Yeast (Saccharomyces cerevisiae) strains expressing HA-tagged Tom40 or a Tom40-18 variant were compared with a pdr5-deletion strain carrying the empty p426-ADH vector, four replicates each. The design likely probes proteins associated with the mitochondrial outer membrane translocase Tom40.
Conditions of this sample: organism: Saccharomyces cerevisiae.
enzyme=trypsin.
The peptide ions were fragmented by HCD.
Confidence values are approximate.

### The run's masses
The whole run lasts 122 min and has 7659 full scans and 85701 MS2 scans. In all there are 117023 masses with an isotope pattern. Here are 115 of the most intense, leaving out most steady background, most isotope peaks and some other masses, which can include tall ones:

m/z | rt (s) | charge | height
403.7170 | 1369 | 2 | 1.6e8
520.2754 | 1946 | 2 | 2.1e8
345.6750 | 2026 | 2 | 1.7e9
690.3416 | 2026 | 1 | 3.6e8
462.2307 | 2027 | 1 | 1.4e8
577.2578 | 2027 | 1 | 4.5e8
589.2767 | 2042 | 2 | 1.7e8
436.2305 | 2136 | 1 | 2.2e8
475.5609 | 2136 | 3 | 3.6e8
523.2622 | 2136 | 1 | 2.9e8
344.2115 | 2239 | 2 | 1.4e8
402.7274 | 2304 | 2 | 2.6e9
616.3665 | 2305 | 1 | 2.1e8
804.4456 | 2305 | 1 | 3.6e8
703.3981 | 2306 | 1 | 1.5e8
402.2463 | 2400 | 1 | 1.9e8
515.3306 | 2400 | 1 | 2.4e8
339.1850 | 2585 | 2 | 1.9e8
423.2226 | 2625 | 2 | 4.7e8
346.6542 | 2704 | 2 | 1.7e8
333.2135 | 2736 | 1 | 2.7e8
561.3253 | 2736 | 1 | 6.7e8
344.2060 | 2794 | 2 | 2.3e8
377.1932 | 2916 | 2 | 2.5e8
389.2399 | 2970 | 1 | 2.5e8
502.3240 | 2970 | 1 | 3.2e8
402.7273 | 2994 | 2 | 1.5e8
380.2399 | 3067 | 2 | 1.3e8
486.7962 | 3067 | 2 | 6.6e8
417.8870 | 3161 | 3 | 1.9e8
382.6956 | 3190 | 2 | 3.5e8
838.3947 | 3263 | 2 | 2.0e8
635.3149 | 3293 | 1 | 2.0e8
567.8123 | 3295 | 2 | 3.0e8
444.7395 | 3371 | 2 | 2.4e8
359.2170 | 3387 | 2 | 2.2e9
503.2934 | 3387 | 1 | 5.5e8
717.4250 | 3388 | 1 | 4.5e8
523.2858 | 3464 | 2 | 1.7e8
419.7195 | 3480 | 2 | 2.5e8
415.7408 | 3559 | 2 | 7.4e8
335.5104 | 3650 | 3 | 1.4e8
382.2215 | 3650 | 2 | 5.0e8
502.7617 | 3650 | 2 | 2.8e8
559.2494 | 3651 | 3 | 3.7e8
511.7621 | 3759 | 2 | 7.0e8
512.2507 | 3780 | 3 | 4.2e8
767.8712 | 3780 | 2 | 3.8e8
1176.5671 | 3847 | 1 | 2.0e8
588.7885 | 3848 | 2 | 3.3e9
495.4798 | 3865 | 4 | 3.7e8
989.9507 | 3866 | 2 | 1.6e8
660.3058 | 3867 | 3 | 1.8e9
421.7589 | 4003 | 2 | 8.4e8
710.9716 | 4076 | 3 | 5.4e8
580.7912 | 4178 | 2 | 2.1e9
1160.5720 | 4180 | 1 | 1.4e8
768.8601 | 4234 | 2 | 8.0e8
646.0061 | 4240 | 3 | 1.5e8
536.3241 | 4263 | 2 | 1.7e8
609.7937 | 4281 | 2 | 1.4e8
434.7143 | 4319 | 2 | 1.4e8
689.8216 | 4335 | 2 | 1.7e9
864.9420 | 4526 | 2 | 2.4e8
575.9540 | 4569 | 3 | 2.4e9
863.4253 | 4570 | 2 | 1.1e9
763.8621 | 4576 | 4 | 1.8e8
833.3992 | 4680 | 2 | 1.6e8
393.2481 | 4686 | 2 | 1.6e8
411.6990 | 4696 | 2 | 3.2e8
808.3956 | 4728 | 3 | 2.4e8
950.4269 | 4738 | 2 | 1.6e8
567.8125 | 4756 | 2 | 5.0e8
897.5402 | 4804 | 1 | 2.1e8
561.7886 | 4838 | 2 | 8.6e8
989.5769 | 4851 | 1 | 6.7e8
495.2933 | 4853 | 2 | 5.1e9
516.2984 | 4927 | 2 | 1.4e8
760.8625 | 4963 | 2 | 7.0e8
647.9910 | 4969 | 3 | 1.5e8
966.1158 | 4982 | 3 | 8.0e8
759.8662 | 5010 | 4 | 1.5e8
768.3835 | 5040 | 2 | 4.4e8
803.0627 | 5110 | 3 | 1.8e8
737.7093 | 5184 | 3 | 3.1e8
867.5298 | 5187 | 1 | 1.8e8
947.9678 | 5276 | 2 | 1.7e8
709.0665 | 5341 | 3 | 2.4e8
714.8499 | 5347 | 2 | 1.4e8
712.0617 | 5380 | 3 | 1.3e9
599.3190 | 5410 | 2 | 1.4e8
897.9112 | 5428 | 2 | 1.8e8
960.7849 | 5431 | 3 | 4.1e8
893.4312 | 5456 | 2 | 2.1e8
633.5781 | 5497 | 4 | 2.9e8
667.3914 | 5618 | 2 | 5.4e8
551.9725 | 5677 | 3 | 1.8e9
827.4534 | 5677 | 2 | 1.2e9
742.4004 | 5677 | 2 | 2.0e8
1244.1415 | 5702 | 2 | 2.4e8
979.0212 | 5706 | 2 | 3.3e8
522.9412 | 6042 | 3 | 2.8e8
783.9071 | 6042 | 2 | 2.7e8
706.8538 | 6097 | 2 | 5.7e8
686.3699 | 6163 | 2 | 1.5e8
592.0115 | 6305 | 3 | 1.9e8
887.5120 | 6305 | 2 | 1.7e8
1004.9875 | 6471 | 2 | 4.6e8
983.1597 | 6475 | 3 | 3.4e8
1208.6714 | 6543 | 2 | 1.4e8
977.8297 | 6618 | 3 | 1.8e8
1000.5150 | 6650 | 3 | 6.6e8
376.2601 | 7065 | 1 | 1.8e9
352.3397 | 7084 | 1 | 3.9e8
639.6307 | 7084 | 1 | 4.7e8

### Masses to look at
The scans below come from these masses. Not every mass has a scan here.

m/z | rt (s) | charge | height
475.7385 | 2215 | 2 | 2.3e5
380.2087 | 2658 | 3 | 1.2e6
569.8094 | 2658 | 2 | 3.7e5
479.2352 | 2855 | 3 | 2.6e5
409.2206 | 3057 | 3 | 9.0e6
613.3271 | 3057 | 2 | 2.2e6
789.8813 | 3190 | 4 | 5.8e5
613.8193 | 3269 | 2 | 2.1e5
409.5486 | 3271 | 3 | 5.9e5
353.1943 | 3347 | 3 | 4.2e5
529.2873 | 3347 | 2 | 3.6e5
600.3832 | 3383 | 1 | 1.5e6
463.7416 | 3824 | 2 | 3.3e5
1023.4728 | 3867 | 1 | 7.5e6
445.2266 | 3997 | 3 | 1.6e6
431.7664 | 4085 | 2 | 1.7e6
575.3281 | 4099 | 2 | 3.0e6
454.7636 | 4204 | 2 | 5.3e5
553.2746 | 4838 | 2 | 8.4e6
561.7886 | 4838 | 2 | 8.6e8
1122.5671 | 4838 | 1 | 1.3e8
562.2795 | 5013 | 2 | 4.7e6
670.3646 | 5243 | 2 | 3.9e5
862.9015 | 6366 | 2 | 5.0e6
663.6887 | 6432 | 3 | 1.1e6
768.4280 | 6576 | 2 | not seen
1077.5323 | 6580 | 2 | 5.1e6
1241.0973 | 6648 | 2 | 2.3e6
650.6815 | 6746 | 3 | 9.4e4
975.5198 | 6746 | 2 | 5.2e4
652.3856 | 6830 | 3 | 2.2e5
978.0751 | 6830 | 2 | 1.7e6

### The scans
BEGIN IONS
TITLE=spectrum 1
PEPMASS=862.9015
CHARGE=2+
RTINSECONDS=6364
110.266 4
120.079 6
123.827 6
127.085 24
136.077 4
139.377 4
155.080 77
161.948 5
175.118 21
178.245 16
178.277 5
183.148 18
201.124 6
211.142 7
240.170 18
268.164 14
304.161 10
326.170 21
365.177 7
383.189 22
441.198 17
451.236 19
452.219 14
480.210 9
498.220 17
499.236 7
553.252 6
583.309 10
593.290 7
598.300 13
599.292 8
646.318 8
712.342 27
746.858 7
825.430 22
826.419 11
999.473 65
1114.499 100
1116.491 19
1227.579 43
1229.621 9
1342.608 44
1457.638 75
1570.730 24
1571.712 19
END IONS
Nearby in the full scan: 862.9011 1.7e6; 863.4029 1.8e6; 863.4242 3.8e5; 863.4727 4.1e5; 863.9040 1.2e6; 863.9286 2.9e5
Ranked matches:
1) GPIDDIDC[+71.0371]LNFFER (90%)
What each peak is:
* 120.079 = immonium F
* 127.085 = a2
* 155.080 = b2
* 175.118 = y1
* 183.148 = int PI-CO
* 211.142 = int PI
* 240.170 = a3
* 268.164 = b3
* 304.161 = y2
* 326.170 = int PID
* 365.177 = b4-H2O
* 383.189 = b4
* 441.198 = int PIDD
* 451.236 = y3
* 480.210 = b5-H2O
* 498.220 = b5
* 593.290 = b6-H2O
* 598.300 = y4
* 712.342 = y5
* 825.430 = y6
* 999.473 = y7
* 1114.499 = y8
* 1227.579 = y9
* 1342.608 = y10
* 1457.638 = y11
* 1570.730 = y12

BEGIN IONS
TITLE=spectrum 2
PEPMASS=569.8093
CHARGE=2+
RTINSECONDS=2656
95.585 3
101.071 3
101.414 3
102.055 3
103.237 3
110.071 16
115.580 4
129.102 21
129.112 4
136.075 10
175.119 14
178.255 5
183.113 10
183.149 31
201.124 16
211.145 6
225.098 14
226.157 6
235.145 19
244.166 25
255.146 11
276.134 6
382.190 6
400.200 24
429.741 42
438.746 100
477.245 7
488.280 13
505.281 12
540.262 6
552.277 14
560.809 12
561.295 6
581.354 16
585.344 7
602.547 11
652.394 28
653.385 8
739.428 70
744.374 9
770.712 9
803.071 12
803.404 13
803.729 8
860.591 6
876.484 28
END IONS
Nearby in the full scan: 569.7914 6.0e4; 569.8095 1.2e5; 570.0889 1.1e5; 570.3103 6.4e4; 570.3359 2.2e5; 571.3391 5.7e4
Ranked matches:
1) YVHSAGVIHR (99%)
What each peak is:
* 110.071 = immonium H
* 136.075 = immonium Y
* 175.119 = y1
* 225.098 = int HS
* 235.145 = a2
* 382.190 = b3-H2O
* 400.200 = b3
* 429.741 = y8-H2O++
* 438.746 = y8++
* 488.280 = y9++
* 540.262 = b5-H2O
* 560.809 = precursor-H2O++
* 561.295 = precursor-NH3++
* 581.354 = y5
* 652.394 = y6
* 739.428 = y7
* 876.484 = y8

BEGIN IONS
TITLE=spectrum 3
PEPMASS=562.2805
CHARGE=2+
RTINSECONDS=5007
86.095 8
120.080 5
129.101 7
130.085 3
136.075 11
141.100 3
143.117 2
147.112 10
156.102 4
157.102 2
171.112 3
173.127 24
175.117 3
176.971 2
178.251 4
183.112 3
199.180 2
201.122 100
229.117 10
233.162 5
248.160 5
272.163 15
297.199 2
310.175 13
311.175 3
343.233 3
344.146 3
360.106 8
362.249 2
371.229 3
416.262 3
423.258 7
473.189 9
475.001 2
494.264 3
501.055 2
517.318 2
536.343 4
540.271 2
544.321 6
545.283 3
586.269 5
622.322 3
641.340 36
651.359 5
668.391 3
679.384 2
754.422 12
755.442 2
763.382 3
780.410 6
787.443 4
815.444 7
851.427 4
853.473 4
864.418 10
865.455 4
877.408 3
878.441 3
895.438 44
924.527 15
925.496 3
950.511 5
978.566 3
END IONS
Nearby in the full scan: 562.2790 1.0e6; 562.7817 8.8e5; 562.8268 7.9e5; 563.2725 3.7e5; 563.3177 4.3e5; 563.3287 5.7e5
Ranked matches:
1) DIN[Deamidated]EDILYK (99%)
What each peak is:
* 86.095 = immonium L/I
* 129.101 = y1-H2O
* 130.085 = y1-NH3
* 136.075 = immonium Y
* 147.112 = y1
* 201.122 = a2
* 229.117 = b2
* 310.175 = y2
* 344.146 = b3
* 423.258 = y3
* 473.189 = b4
* 536.343 = y4
* 763.382 = y6-NH3
* 780.410 = y6
* 895.438 = y7

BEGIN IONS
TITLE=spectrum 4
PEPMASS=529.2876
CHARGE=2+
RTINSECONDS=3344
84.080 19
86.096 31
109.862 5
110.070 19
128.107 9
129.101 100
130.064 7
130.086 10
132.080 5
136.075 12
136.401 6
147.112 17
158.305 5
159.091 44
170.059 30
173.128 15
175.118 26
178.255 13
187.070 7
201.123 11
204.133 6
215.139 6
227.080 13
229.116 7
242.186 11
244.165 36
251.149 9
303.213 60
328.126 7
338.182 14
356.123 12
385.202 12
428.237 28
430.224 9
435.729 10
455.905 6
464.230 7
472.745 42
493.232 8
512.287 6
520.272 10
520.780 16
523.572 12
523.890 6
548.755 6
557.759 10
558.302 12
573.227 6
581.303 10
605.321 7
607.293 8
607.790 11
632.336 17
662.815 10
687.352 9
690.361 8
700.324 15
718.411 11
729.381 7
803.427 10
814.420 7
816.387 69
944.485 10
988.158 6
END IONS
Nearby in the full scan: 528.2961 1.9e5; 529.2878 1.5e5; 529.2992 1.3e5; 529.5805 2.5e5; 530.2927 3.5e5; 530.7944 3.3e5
Ranked matches:
1) IKEEWQPK (99%)
What each peak is:
* 84.080 = immonium K-NH3
* 86.096 = immonium L/I
* 129.101 = y1-H2O
* 130.086 = y1-NH3
* 147.112 = y1
* 159.091 = immonium W
* 242.186 = b2
* 244.165 = y2
* 464.230 = y7-NH3++
* 472.745 = y7++
* 558.302 = y4
* 573.227 = int EEWQ
* 687.352 = y5
* 816.387 = y6
* 944.485 = y7

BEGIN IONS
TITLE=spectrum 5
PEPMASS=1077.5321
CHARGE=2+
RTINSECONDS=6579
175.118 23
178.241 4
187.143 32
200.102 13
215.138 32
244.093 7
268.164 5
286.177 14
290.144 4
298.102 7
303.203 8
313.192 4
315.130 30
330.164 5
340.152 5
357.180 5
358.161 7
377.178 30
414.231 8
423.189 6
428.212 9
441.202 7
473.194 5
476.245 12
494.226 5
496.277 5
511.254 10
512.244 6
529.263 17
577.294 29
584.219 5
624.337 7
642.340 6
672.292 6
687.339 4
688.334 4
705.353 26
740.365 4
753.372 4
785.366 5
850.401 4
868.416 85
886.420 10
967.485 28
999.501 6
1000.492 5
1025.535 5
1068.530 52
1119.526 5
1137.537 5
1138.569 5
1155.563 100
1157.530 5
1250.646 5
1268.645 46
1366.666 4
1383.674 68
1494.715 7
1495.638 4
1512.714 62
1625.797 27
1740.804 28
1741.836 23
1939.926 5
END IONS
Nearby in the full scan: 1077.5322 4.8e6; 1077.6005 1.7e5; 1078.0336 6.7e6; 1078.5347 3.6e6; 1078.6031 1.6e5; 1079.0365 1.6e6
Ranked matches:
1) TLAQDLEDLSTVYQTVSDR (99%)
What each peak is:
* 175.118 = y1
* 187.143 = a2
* 200.102 = int AQ
* 215.138 = b2
* 244.093 = int QD
* 268.164 = b3-H2O
* 286.177 = b3
* 290.144 = y2
* 315.130 = int AQD
* 340.152 = int DLE-H2O
* 358.161 = int DLE
* 377.178 = y3
* 414.231 = b4
* 428.212 = int LAQD
* 476.245 = y4
* 511.254 = b5-H2O
* 529.263 = b5
* 577.294 = y5
* 624.337 = b6-H2O
* 642.340 = b6
* 687.339 = y6-H2O
* 688.334 = y6-NH3
* 705.353 = y6
* 753.372 = b7-H2O
* 850.401 = y7-H2O
* 868.416 = y7
* 886.420 = b8
* 967.485 = y8
* 999.501 = b9
* 1068.530 = y9
* 1155.563 = y10
* 1250.646 = y11-H2O
* 1268.645 = y11
* 1383.674 = y12
* 1494.715 = y13-H2O
* 1512.714 = y13
* 1625.797 = y14
* 1939.926 = y17

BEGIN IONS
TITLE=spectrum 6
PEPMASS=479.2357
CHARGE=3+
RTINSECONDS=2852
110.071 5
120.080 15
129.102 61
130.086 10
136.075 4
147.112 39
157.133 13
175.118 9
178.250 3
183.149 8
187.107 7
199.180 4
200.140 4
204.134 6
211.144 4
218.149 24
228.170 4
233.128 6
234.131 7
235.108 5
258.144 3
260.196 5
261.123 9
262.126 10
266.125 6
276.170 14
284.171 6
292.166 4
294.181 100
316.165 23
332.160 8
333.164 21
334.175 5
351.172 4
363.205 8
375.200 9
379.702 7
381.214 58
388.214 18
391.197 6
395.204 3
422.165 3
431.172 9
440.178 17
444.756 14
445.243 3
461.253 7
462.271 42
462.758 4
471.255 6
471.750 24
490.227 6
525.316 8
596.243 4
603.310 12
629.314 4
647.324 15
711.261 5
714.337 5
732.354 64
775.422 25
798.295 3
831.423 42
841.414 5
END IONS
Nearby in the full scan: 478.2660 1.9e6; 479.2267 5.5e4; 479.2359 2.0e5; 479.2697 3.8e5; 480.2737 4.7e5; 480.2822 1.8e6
Ranked matches:
1) HQTNDDSLLQHK (90%)
What each peak is:
* 110.071 = immonium H
* 129.102 = y1-H2O
* 130.086 = y1-NH3
* 147.112 = y1
* 266.125 = b2
* 284.171 = y2
* 395.204 = y3-NH3
* 525.316 = y4
* 596.243 = b5
* 711.261 = b6
* 798.295 = b7

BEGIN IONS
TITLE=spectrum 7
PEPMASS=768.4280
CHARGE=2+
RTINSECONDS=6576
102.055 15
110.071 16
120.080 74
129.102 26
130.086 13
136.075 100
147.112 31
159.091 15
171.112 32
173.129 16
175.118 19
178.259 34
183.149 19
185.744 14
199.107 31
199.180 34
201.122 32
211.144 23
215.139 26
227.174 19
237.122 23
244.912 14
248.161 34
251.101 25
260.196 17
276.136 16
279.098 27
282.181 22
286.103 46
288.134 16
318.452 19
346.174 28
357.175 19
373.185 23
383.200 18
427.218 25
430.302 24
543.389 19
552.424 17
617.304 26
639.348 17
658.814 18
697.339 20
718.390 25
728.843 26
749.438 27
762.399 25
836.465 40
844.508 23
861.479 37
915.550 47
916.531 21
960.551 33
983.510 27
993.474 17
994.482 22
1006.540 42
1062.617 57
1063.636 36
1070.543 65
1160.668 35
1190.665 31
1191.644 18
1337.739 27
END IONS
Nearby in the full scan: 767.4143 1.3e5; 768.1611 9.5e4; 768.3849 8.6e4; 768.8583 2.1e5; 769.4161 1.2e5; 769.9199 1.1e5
Ranked matches:
1) TPFQFADSVIGLIK (99%)
What each peak is:
* 120.080 = immonium F
* 129.102 = y1-H2O
* 130.086 = y1-NH3
* 147.112 = y1
* 171.112 = a2
* 199.107 = b2
* 260.196 = y2
* 346.174 = b3
* 373.185 = int PFQ
* 430.302 = y4
* 543.389 = y5
* 844.508 = y8
* 915.550 = y9
* 993.474 = b9
* 1062.617 = y10
* 1190.665 = y11
* 1337.739 = y12
Another precursor seems to contribute: DSTYSM[Oxidation]SSTLSLTK, 2+, precursor 768.86. Ions: y2 248.161, y7 749.438, y8 836.465, y9 983.510, y10 1070.543

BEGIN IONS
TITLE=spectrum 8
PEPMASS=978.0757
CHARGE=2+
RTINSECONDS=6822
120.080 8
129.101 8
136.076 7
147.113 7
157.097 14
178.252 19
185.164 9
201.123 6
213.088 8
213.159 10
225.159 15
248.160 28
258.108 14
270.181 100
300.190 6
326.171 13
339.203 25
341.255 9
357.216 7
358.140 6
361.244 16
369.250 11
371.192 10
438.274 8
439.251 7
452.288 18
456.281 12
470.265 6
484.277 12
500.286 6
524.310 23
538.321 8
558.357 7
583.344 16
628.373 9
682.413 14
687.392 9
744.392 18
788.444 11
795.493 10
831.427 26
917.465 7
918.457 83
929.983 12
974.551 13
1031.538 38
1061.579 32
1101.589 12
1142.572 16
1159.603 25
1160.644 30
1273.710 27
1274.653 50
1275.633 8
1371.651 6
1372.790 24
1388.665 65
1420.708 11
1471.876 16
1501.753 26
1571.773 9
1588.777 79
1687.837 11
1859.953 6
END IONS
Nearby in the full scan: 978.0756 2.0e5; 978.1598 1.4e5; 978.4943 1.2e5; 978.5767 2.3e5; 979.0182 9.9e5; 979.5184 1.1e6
Ranked matches:
1) GEALLVVLVSSVTEANIIK (99%)
What each peak is:
* 129.101 = y1-H2O
* 147.113 = y1
* 258.108 = b3
* 371.192 = b4
* 456.281 = a5
* 484.277 = b5
* 558.357 = y5
* 583.344 = b6
* 628.373 = y12-H2O++
* 682.413 = b7
* 687.392 = y6
* 788.444 = y7
* 795.493 = b8
* 974.551 = y9
* 1061.579 = y10
* 1160.644 = y11
* 1372.790 = y13
* 1471.876 = y14

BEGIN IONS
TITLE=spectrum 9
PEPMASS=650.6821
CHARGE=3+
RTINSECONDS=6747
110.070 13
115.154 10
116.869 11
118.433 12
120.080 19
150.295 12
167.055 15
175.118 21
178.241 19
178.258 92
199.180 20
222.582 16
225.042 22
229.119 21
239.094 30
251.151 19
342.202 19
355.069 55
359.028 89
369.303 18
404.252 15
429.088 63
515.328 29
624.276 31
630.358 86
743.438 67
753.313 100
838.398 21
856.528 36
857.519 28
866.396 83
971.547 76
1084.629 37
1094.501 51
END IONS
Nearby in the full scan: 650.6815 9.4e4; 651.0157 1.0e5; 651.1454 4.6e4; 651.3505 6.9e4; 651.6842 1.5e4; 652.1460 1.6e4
Ranked matches:
1) HLSGNDEIIDLIDNLLR (99%)
What each peak is:
* 110.070 = immonium H
* 175.118 = y1
* 229.119 = int ID
* 251.151 = b2
* 342.202 = int IID
* 515.328 = y4
* 624.276 = b6
* 630.358 = y5
* 743.438 = y6
* 753.313 = b7
* 838.398 = a8
* 856.528 = y7
* 866.396 = b8
* 971.547 = y8
* 1084.629 = y9
* 1094.501 = b10

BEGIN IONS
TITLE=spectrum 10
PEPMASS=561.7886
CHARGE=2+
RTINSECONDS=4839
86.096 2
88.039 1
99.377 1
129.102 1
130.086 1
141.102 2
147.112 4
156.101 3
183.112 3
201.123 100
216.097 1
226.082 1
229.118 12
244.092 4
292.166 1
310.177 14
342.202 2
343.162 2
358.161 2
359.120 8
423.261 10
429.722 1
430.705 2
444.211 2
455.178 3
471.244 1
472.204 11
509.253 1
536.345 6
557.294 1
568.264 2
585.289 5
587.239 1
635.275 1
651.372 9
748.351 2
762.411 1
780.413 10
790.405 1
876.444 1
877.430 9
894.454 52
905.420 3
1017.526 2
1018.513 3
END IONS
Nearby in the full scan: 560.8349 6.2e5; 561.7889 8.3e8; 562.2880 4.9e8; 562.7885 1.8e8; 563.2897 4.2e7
Relative to scan 3, this peptide measures about 0.98 Da lighter. Shared peaks include scan 3's b2, y1, y2, y3, y4 and y6. Moved by the same mass: that scan's b3 to 343.162, b4 to 472.204, y7 to 894.454.
Ranked matches:
1) DINEDILYK (99%)
What each peak is:
* 86.096 = immonium L/I
* 88.039 = a1
* 129.102 = y1-H2O
* 130.086 = y1-NH3
* 147.112 = y1
* 201.123 = a2
* 216.097 = int NE-CO
* 226.082 = int NE-H2O
* 229.118 = b2
* 244.092 = int NE
* 292.166 = y2-H2O
* 310.177 = y2
* 342.202 = int DIL
* 343.162 = b3
* 358.161 = int EDI
* 359.120 = int NED
* 423.261 = y3
* 444.211 = a4
* 455.178 = b4-NH3
* 471.244 = int EDIL
* 472.204 = b4
* 536.345 = y4
* 651.372 = y5
* 762.411 = y6-H2O
* 780.413 = y6
* 876.444 = y7-H2O
* 877.430 = y7-NH3
* 894.454 = y7

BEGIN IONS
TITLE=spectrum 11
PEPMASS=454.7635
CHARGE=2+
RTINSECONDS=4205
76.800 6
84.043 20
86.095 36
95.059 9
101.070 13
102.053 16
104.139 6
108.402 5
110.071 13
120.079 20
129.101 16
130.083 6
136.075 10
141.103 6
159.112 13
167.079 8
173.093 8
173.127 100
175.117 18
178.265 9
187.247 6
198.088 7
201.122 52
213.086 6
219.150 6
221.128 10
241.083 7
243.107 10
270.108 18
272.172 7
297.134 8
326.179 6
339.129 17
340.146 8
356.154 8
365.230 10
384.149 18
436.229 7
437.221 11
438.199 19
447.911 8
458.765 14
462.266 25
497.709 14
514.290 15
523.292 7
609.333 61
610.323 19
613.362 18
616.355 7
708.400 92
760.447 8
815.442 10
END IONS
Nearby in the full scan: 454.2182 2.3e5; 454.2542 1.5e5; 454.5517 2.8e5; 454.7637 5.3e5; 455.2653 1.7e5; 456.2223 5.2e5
Ranked matches:
1) TVVFTSVR (75%)
2) other (25%)
What each peak is:
* 120.079 = immonium F
* 173.127 = a2
* 175.117 = y1
* 201.122 = b2
* 462.266 = y4
* 609.333 = y5
* 708.400 = y6

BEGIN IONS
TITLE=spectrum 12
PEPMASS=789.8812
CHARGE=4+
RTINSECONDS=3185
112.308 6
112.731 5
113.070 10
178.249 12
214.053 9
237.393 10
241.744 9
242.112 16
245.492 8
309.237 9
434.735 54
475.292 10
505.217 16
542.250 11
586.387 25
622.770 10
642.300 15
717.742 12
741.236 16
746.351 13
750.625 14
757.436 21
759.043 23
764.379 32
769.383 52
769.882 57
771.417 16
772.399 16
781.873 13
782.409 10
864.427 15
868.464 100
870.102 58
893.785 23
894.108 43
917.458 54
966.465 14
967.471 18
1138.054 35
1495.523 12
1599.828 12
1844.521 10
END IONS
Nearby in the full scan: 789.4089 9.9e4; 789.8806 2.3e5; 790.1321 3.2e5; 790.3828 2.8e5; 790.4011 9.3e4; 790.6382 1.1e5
Ranked matches:
1) ASTM[Oxidation]AAPVHPQQQQQPNAYSHPPAAGAQTR (85%)
2) other (15%)
What each peak is:
* 242.112 = b3-H2O
* 434.735 = y9++
* 746.351 = b14++
* 759.043 = y21+++
* 769.383 = y15++
* 769.882 = y15++ isotope
* 771.417 = y8
* 868.464 = y9
* 870.102 = y24+++
* 893.785 = y25+++
* 917.458 = y26+++
* 966.465 = y27+++
* 1138.054 = y21++

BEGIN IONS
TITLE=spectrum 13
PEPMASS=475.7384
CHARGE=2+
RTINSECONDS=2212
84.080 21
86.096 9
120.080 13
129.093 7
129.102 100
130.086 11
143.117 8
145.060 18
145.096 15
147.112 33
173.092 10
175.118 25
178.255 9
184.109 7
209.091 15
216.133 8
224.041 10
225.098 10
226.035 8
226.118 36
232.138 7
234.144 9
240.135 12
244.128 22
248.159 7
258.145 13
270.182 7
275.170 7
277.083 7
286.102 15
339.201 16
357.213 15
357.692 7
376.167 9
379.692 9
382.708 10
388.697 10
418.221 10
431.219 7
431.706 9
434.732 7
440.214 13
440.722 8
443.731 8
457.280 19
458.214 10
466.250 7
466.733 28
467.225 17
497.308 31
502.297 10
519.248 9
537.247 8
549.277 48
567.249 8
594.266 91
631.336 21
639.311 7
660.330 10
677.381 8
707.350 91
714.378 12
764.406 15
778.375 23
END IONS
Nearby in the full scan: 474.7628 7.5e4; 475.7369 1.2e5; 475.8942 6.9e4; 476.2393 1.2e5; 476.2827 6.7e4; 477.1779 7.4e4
Ranked matches:
1) DKLGTC[+71.0371]SR (90%)
What each peak is:
* 84.080 = immonium K-NH3
* 86.096 = immonium L/I
* 175.118 = y1
* 216.133 = a2
* 226.118 = b2-H2O
* 244.128 = b2
* 258.145 = b5++
* 339.201 = b3-H2O
* 357.213 = b3
* 418.221 = y7++
* 466.733 = precursor-H2O++
* 467.225 = precursor-NH3++
* 537.247 = y4
* 594.266 = y5
* 707.350 = y6

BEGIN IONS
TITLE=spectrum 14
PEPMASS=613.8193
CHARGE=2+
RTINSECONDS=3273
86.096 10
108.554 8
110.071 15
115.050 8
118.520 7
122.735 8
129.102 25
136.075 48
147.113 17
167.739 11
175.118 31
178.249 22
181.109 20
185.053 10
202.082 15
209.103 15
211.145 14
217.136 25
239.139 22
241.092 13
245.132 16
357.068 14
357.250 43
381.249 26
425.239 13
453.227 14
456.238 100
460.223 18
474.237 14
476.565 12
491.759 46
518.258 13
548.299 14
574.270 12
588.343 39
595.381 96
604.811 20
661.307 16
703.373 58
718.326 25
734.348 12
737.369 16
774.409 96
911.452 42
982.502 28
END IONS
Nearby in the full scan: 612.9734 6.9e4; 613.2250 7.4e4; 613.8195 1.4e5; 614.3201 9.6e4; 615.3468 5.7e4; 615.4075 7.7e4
Ranked matches:
1) MLAHAN[Deamidated]AQTIR (98%)
What each peak is:
* 86.096 = immonium L/I
* 110.071 = immonium H
* 175.118 = y1
* 181.109 = int AH-CO
* 209.103 = int AH
* 217.136 = a2
* 245.132 = b2
* 453.227 = b4
* 456.238 = y8++
* 491.759 = y9++
* 548.299 = y10++
* 588.343 = y5
* 604.811 = precursor-H2O++
* 703.373 = y6
* 774.409 = y7
* 982.502 = y9

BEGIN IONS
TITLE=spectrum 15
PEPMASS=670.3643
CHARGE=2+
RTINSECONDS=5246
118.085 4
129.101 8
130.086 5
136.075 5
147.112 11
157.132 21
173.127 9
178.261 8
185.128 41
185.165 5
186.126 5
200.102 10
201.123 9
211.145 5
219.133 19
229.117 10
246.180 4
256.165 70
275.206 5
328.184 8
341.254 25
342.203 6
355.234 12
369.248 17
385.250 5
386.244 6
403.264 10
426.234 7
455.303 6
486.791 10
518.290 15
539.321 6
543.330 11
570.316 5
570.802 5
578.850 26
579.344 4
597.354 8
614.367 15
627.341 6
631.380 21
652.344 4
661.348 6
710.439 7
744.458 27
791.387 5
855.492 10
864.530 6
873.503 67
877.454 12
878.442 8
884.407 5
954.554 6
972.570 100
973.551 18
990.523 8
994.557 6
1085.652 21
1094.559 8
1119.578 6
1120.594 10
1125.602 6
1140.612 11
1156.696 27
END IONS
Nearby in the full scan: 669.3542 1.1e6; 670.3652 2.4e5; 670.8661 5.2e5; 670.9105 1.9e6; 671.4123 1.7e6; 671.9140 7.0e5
Ranked matches:
1) VTEHIVEEQKK (90%)
What each peak is:
* 129.101 = y1-H2O
* 130.086 = y1-NH3
* 147.112 = y1
* 173.127 = a2
* 201.123 = b2
* 275.206 = y2
* 386.244 = y3-NH3
* 403.264 = y3
* 661.348 = y5
* 855.492 = y7-H2O
* 873.503 = y7

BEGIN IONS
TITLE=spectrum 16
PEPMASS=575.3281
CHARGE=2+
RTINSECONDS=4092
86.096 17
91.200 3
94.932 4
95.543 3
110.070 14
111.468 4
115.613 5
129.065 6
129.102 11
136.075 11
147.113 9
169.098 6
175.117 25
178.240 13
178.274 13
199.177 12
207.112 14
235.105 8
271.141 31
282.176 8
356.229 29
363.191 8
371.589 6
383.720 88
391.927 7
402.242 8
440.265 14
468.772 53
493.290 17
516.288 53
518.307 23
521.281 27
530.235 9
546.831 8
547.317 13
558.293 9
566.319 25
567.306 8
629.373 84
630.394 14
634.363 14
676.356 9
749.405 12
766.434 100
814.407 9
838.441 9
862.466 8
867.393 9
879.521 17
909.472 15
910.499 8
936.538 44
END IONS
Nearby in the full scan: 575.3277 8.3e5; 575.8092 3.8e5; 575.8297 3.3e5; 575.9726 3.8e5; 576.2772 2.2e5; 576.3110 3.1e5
Ranked matches:
1) GGVGLHINNIR (99%)
What each peak is:
* 86.096 = immonium L/I
* 110.070 = immonium H
* 175.117 = y1
* 271.141 = b4
* 383.720 = y6++
* 402.242 = y3
* 440.265 = y7++
* 468.772 = y8++
* 493.290 = a6
* 516.288 = y4
* 518.307 = y9++
* 521.281 = b6
* 566.319 = precursor-H2O++
* 629.373 = y5
* 634.363 = b7
* 749.405 = y6-NH3
* 766.434 = y6
* 862.466 = b9
* 879.521 = y7
* 936.538 = y8

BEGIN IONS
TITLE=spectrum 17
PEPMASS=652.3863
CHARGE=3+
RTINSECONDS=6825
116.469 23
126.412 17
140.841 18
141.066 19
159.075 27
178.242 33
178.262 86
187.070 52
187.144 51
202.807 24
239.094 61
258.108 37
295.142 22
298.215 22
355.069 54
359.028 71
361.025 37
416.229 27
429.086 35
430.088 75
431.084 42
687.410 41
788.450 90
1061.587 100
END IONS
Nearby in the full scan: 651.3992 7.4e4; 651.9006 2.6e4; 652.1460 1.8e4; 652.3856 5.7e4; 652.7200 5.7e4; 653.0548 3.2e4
The same neutral mass as scan 8, in a different charge state and at about the same time. Shared peaks include that scan's b3, y7 and y10.
Ranked matches:
1) GEALLVVLVSSVTEANIIK (90%)
What each peak is:
* 159.075 = a2
* 187.070 = b2
* 187.144 = y3++
* 258.108 = b3
* 298.215 = int ALL
* 687.410 = y6
* 788.450 = y7
* 1061.587 = y10

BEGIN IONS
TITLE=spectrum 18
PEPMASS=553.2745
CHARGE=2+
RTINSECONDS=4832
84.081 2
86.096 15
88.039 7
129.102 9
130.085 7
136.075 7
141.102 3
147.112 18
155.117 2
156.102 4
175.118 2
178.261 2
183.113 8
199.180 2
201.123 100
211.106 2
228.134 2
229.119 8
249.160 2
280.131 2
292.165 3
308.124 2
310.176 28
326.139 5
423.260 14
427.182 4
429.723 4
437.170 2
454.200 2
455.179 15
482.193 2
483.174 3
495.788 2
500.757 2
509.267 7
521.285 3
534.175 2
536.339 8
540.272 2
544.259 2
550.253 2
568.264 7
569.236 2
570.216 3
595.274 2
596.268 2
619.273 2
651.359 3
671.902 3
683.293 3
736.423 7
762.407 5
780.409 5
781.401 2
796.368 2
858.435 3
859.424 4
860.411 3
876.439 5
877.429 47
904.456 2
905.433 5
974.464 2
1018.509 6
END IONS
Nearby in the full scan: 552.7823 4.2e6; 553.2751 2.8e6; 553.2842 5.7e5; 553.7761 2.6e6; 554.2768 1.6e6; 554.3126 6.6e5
Compared with scan 10, this peptide measures about 17.03 Da lighter. Recurring here: that scan's b2, y1, y2, y3, y4, y5 and y6. Moved by the same mass: that scan's b3 to 326.139, b4 to 455.179, y7 to 877.429.
Ranked matches:
1) DIN[Ammonia-loss]EDILYK (90%)
What each peak is:
* 84.081 = immonium K-NH3
* 86.096 = immonium L/I
* 88.039 = a1
* 129.102 = y1-H2O
* 130.085 = y1-NH3
* 136.075 = immonium Y
* 147.112 = y1
* 201.123 = a2
* 211.106 = b2-H2O
* 229.119 = b2
* 292.165 = y2-H2O
* 308.124 = b3-H2O
* 310.176 = y2
* 326.139 = b3
* 423.260 = y3
* 427.182 = a4
* 437.170 = b4-H2O
* 455.179 = b4
* 536.339 = y4
* 544.259 = precursor-H2O++
* 570.216 = b5
* 651.359 = y5
* 683.293 = b6
* 762.407 = y6-H2O
* 780.409 = y6
* 796.368 = b7
* 859.424 = y7-H2O
* 860.411 = y7-NH3
* 877.429 = y7

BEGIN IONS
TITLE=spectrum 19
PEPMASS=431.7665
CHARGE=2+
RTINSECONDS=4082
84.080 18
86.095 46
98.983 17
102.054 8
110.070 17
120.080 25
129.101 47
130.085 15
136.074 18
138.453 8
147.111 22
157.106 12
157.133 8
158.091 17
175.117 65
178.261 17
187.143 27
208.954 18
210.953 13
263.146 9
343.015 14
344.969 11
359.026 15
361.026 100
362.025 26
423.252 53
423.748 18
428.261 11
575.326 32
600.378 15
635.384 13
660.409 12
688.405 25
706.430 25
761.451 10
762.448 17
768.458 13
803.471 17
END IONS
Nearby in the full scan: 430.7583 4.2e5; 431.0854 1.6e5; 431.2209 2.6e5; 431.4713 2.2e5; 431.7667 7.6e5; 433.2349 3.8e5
Ranked matches:
1) RASLFLR (95%)
What each peak is:
* 86.095 = immonium L/I
* 120.080 = immonium F
* 157.106 = y1-H2O
* 158.091 = y1-NH3
* 175.117 = y1
* 423.252 = precursor-NH3++
* 428.261 = b4
* 575.326 = b5
* 635.384 = y5
* 688.405 = b6
* 706.430 = y6

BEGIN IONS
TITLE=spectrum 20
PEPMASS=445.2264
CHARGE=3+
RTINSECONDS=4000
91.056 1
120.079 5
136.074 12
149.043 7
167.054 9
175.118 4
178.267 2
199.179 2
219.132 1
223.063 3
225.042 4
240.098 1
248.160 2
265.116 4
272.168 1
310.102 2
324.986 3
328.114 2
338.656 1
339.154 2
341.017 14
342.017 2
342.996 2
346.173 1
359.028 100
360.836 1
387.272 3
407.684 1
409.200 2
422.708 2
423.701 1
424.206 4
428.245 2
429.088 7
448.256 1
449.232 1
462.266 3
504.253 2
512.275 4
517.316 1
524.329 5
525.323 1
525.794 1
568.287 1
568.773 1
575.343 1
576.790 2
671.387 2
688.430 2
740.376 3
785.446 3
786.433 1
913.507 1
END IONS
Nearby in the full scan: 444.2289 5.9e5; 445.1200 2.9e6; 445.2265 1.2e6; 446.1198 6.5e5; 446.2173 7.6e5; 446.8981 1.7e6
Ranked matches:
1) YEQQNFHLVR (99%)
What each peak is:
* 120.079 = immonium F
* 136.074 = immonium Y
* 175.118 = y1
* 265.116 = a2
* 387.272 = y3
* 524.329 = y4
* 576.790 = y9-H2O++
* 671.387 = y5
* 785.446 = y6
* 913.507 = y7

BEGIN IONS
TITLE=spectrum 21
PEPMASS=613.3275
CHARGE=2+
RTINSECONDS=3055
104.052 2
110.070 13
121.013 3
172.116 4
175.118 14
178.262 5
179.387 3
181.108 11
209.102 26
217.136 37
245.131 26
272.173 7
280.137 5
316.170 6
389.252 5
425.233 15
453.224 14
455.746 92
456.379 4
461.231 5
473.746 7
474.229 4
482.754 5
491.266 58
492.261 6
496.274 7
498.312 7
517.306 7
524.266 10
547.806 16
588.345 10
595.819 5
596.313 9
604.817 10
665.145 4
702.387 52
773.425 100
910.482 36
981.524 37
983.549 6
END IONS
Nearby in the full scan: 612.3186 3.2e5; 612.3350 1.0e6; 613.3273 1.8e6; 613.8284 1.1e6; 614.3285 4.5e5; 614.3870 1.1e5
Against scan 14, this peptide measures about 0.98 Da lighter. Recurring here: scan 14's b2, b4, y1 and y5. Shifted by that mass, divided by the ion's charge: scan 14's y6 to 702.387, y7 to 773.425, y8++ to 455.746, y9 to 981.524, y9++ to 491.266.
Ranked matches:
1) MLAHANAQTIR (99%)
What each peak is:
* 104.052 = immonium M
* 110.070 = immonium H
* 175.118 = y1
* 181.108 = int AH-CO
* 209.102 = int AH
* 217.136 = a2
* 245.131 = b2
* 316.170 = b3
* 389.252 = y3
* 425.233 = a4
* 453.224 = b4
* 455.746 = y8++
* 482.754 = y9-NH3++
* 491.266 = y9++
* 517.306 = y4
* 524.266 = b5
* 547.806 = y10++
* 588.345 = y5
* 604.817 = precursor-NH3++
* 702.387 = y6
* 773.425 = y7
* 910.482 = y8
* 981.524 = y9

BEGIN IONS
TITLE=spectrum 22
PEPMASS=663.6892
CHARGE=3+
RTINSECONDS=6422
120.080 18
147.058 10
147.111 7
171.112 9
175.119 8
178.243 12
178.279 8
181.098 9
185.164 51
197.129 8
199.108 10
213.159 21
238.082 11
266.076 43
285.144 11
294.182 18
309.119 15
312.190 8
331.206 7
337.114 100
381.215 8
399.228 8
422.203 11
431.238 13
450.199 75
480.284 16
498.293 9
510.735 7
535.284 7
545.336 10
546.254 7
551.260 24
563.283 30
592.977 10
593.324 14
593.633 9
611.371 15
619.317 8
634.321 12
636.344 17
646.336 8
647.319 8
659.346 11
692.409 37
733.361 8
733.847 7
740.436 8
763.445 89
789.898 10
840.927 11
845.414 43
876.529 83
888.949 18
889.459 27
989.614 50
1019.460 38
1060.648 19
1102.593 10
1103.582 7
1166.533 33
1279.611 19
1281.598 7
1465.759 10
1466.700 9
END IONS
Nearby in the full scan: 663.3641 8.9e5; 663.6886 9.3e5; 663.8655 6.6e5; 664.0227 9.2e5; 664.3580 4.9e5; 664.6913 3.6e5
Ranked matches:
1) VLPTLSVLFC[+71.0371]GEIDHFK (90%)
What each peak is:
* 120.080 = immonium F
* 147.111 = y1
* 185.164 = a2
* 213.159 = b2
* 294.182 = y2
* 312.190 = int LPT
* 431.238 = y3
* 498.293 = int PTLSV
* 611.371 = b6
* 659.346 = y5
* 733.361 = y12++
* 789.898 = y13++
* 845.414 = y7
* 888.949 = y15++
* 1019.460 = y8
* 1166.533 = y9
* 1279.611 = y10

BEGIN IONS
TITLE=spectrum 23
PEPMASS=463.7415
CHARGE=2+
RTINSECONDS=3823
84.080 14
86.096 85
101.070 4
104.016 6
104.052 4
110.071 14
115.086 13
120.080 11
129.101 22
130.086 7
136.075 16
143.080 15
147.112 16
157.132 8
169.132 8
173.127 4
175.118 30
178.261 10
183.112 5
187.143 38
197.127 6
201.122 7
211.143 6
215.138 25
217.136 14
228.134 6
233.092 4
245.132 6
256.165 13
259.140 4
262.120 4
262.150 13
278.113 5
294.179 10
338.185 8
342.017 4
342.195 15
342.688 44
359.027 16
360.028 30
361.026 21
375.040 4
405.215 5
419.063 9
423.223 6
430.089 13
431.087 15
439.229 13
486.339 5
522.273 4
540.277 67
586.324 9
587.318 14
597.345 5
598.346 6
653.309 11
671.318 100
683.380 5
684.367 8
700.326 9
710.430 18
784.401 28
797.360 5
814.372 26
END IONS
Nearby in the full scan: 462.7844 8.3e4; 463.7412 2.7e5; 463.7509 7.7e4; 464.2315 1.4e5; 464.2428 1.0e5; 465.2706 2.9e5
Ranked matches:
1) AAIMTYTR (99%)
What each peak is:
* 86.096 = immonium L/I
* 104.052 = immonium M
* 115.086 = a2
* 136.075 = immonium Y
* 143.080 = b2
* 175.118 = y1
* 217.136 = int IM-CO
* 233.092 = int MT
* 245.132 = int IM
* 256.165 = b3
* 259.140 = y2-NH3
* 439.229 = y3
* 540.277 = y4
* 653.309 = y5-H2O
* 671.318 = y5
* 784.401 = y6

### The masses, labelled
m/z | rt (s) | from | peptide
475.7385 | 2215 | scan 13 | DKLGTC[+71.0371]SR
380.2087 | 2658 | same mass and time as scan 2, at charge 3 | YVHSAGVIHR
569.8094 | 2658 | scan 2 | YVHSAGVIHR
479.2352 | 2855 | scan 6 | HQTNDDSLLQHK
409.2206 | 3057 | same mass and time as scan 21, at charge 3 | MLAHANAQTIR
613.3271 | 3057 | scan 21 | MLAHANAQTIR
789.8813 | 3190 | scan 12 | ASTM[Oxidation]AAPVHPQQQQQPNAYSHPPAAGAQTR
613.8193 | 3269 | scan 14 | MLAHAN[Deamidated]AQTIR
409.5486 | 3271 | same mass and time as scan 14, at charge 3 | MLAHAN[Deamidated]AQTIR
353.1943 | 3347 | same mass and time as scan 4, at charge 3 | IKEEWQPK
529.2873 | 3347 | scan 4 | IKEEWQPK
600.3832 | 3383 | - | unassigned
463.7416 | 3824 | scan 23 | AAIMTYTR
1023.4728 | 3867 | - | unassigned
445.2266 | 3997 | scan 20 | YEQQNFHLVR
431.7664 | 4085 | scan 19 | RASLFLR
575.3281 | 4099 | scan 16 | GGVGLHINNIR
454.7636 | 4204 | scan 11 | TVVFTSVR (uncertain)
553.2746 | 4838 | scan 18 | DIN[Ammonia-loss]EDILYK
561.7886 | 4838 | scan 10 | DINEDILYK
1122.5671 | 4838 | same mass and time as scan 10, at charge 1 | DINEDILYK
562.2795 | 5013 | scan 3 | DIN[Deamidated]EDILYK
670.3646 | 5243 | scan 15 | VTEHIVEEQKK
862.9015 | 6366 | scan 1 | GPIDDIDC[+71.0371]LNFFER
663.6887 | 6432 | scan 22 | VLPTLSVLFC[+71.0371]GEIDHFK
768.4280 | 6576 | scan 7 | TPFQFADSVIGLIK
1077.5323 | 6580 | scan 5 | TLAQDLEDLSTVYQTVSDR
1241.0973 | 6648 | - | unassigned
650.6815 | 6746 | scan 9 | HLSGNDEIIDLIDNLLR
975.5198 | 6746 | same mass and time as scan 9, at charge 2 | HLSGNDEIIDLIDNLLR
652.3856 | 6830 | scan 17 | GEALLVVLVSSVTEANIIK
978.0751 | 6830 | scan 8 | GEALLVVLVSSVTEANIIK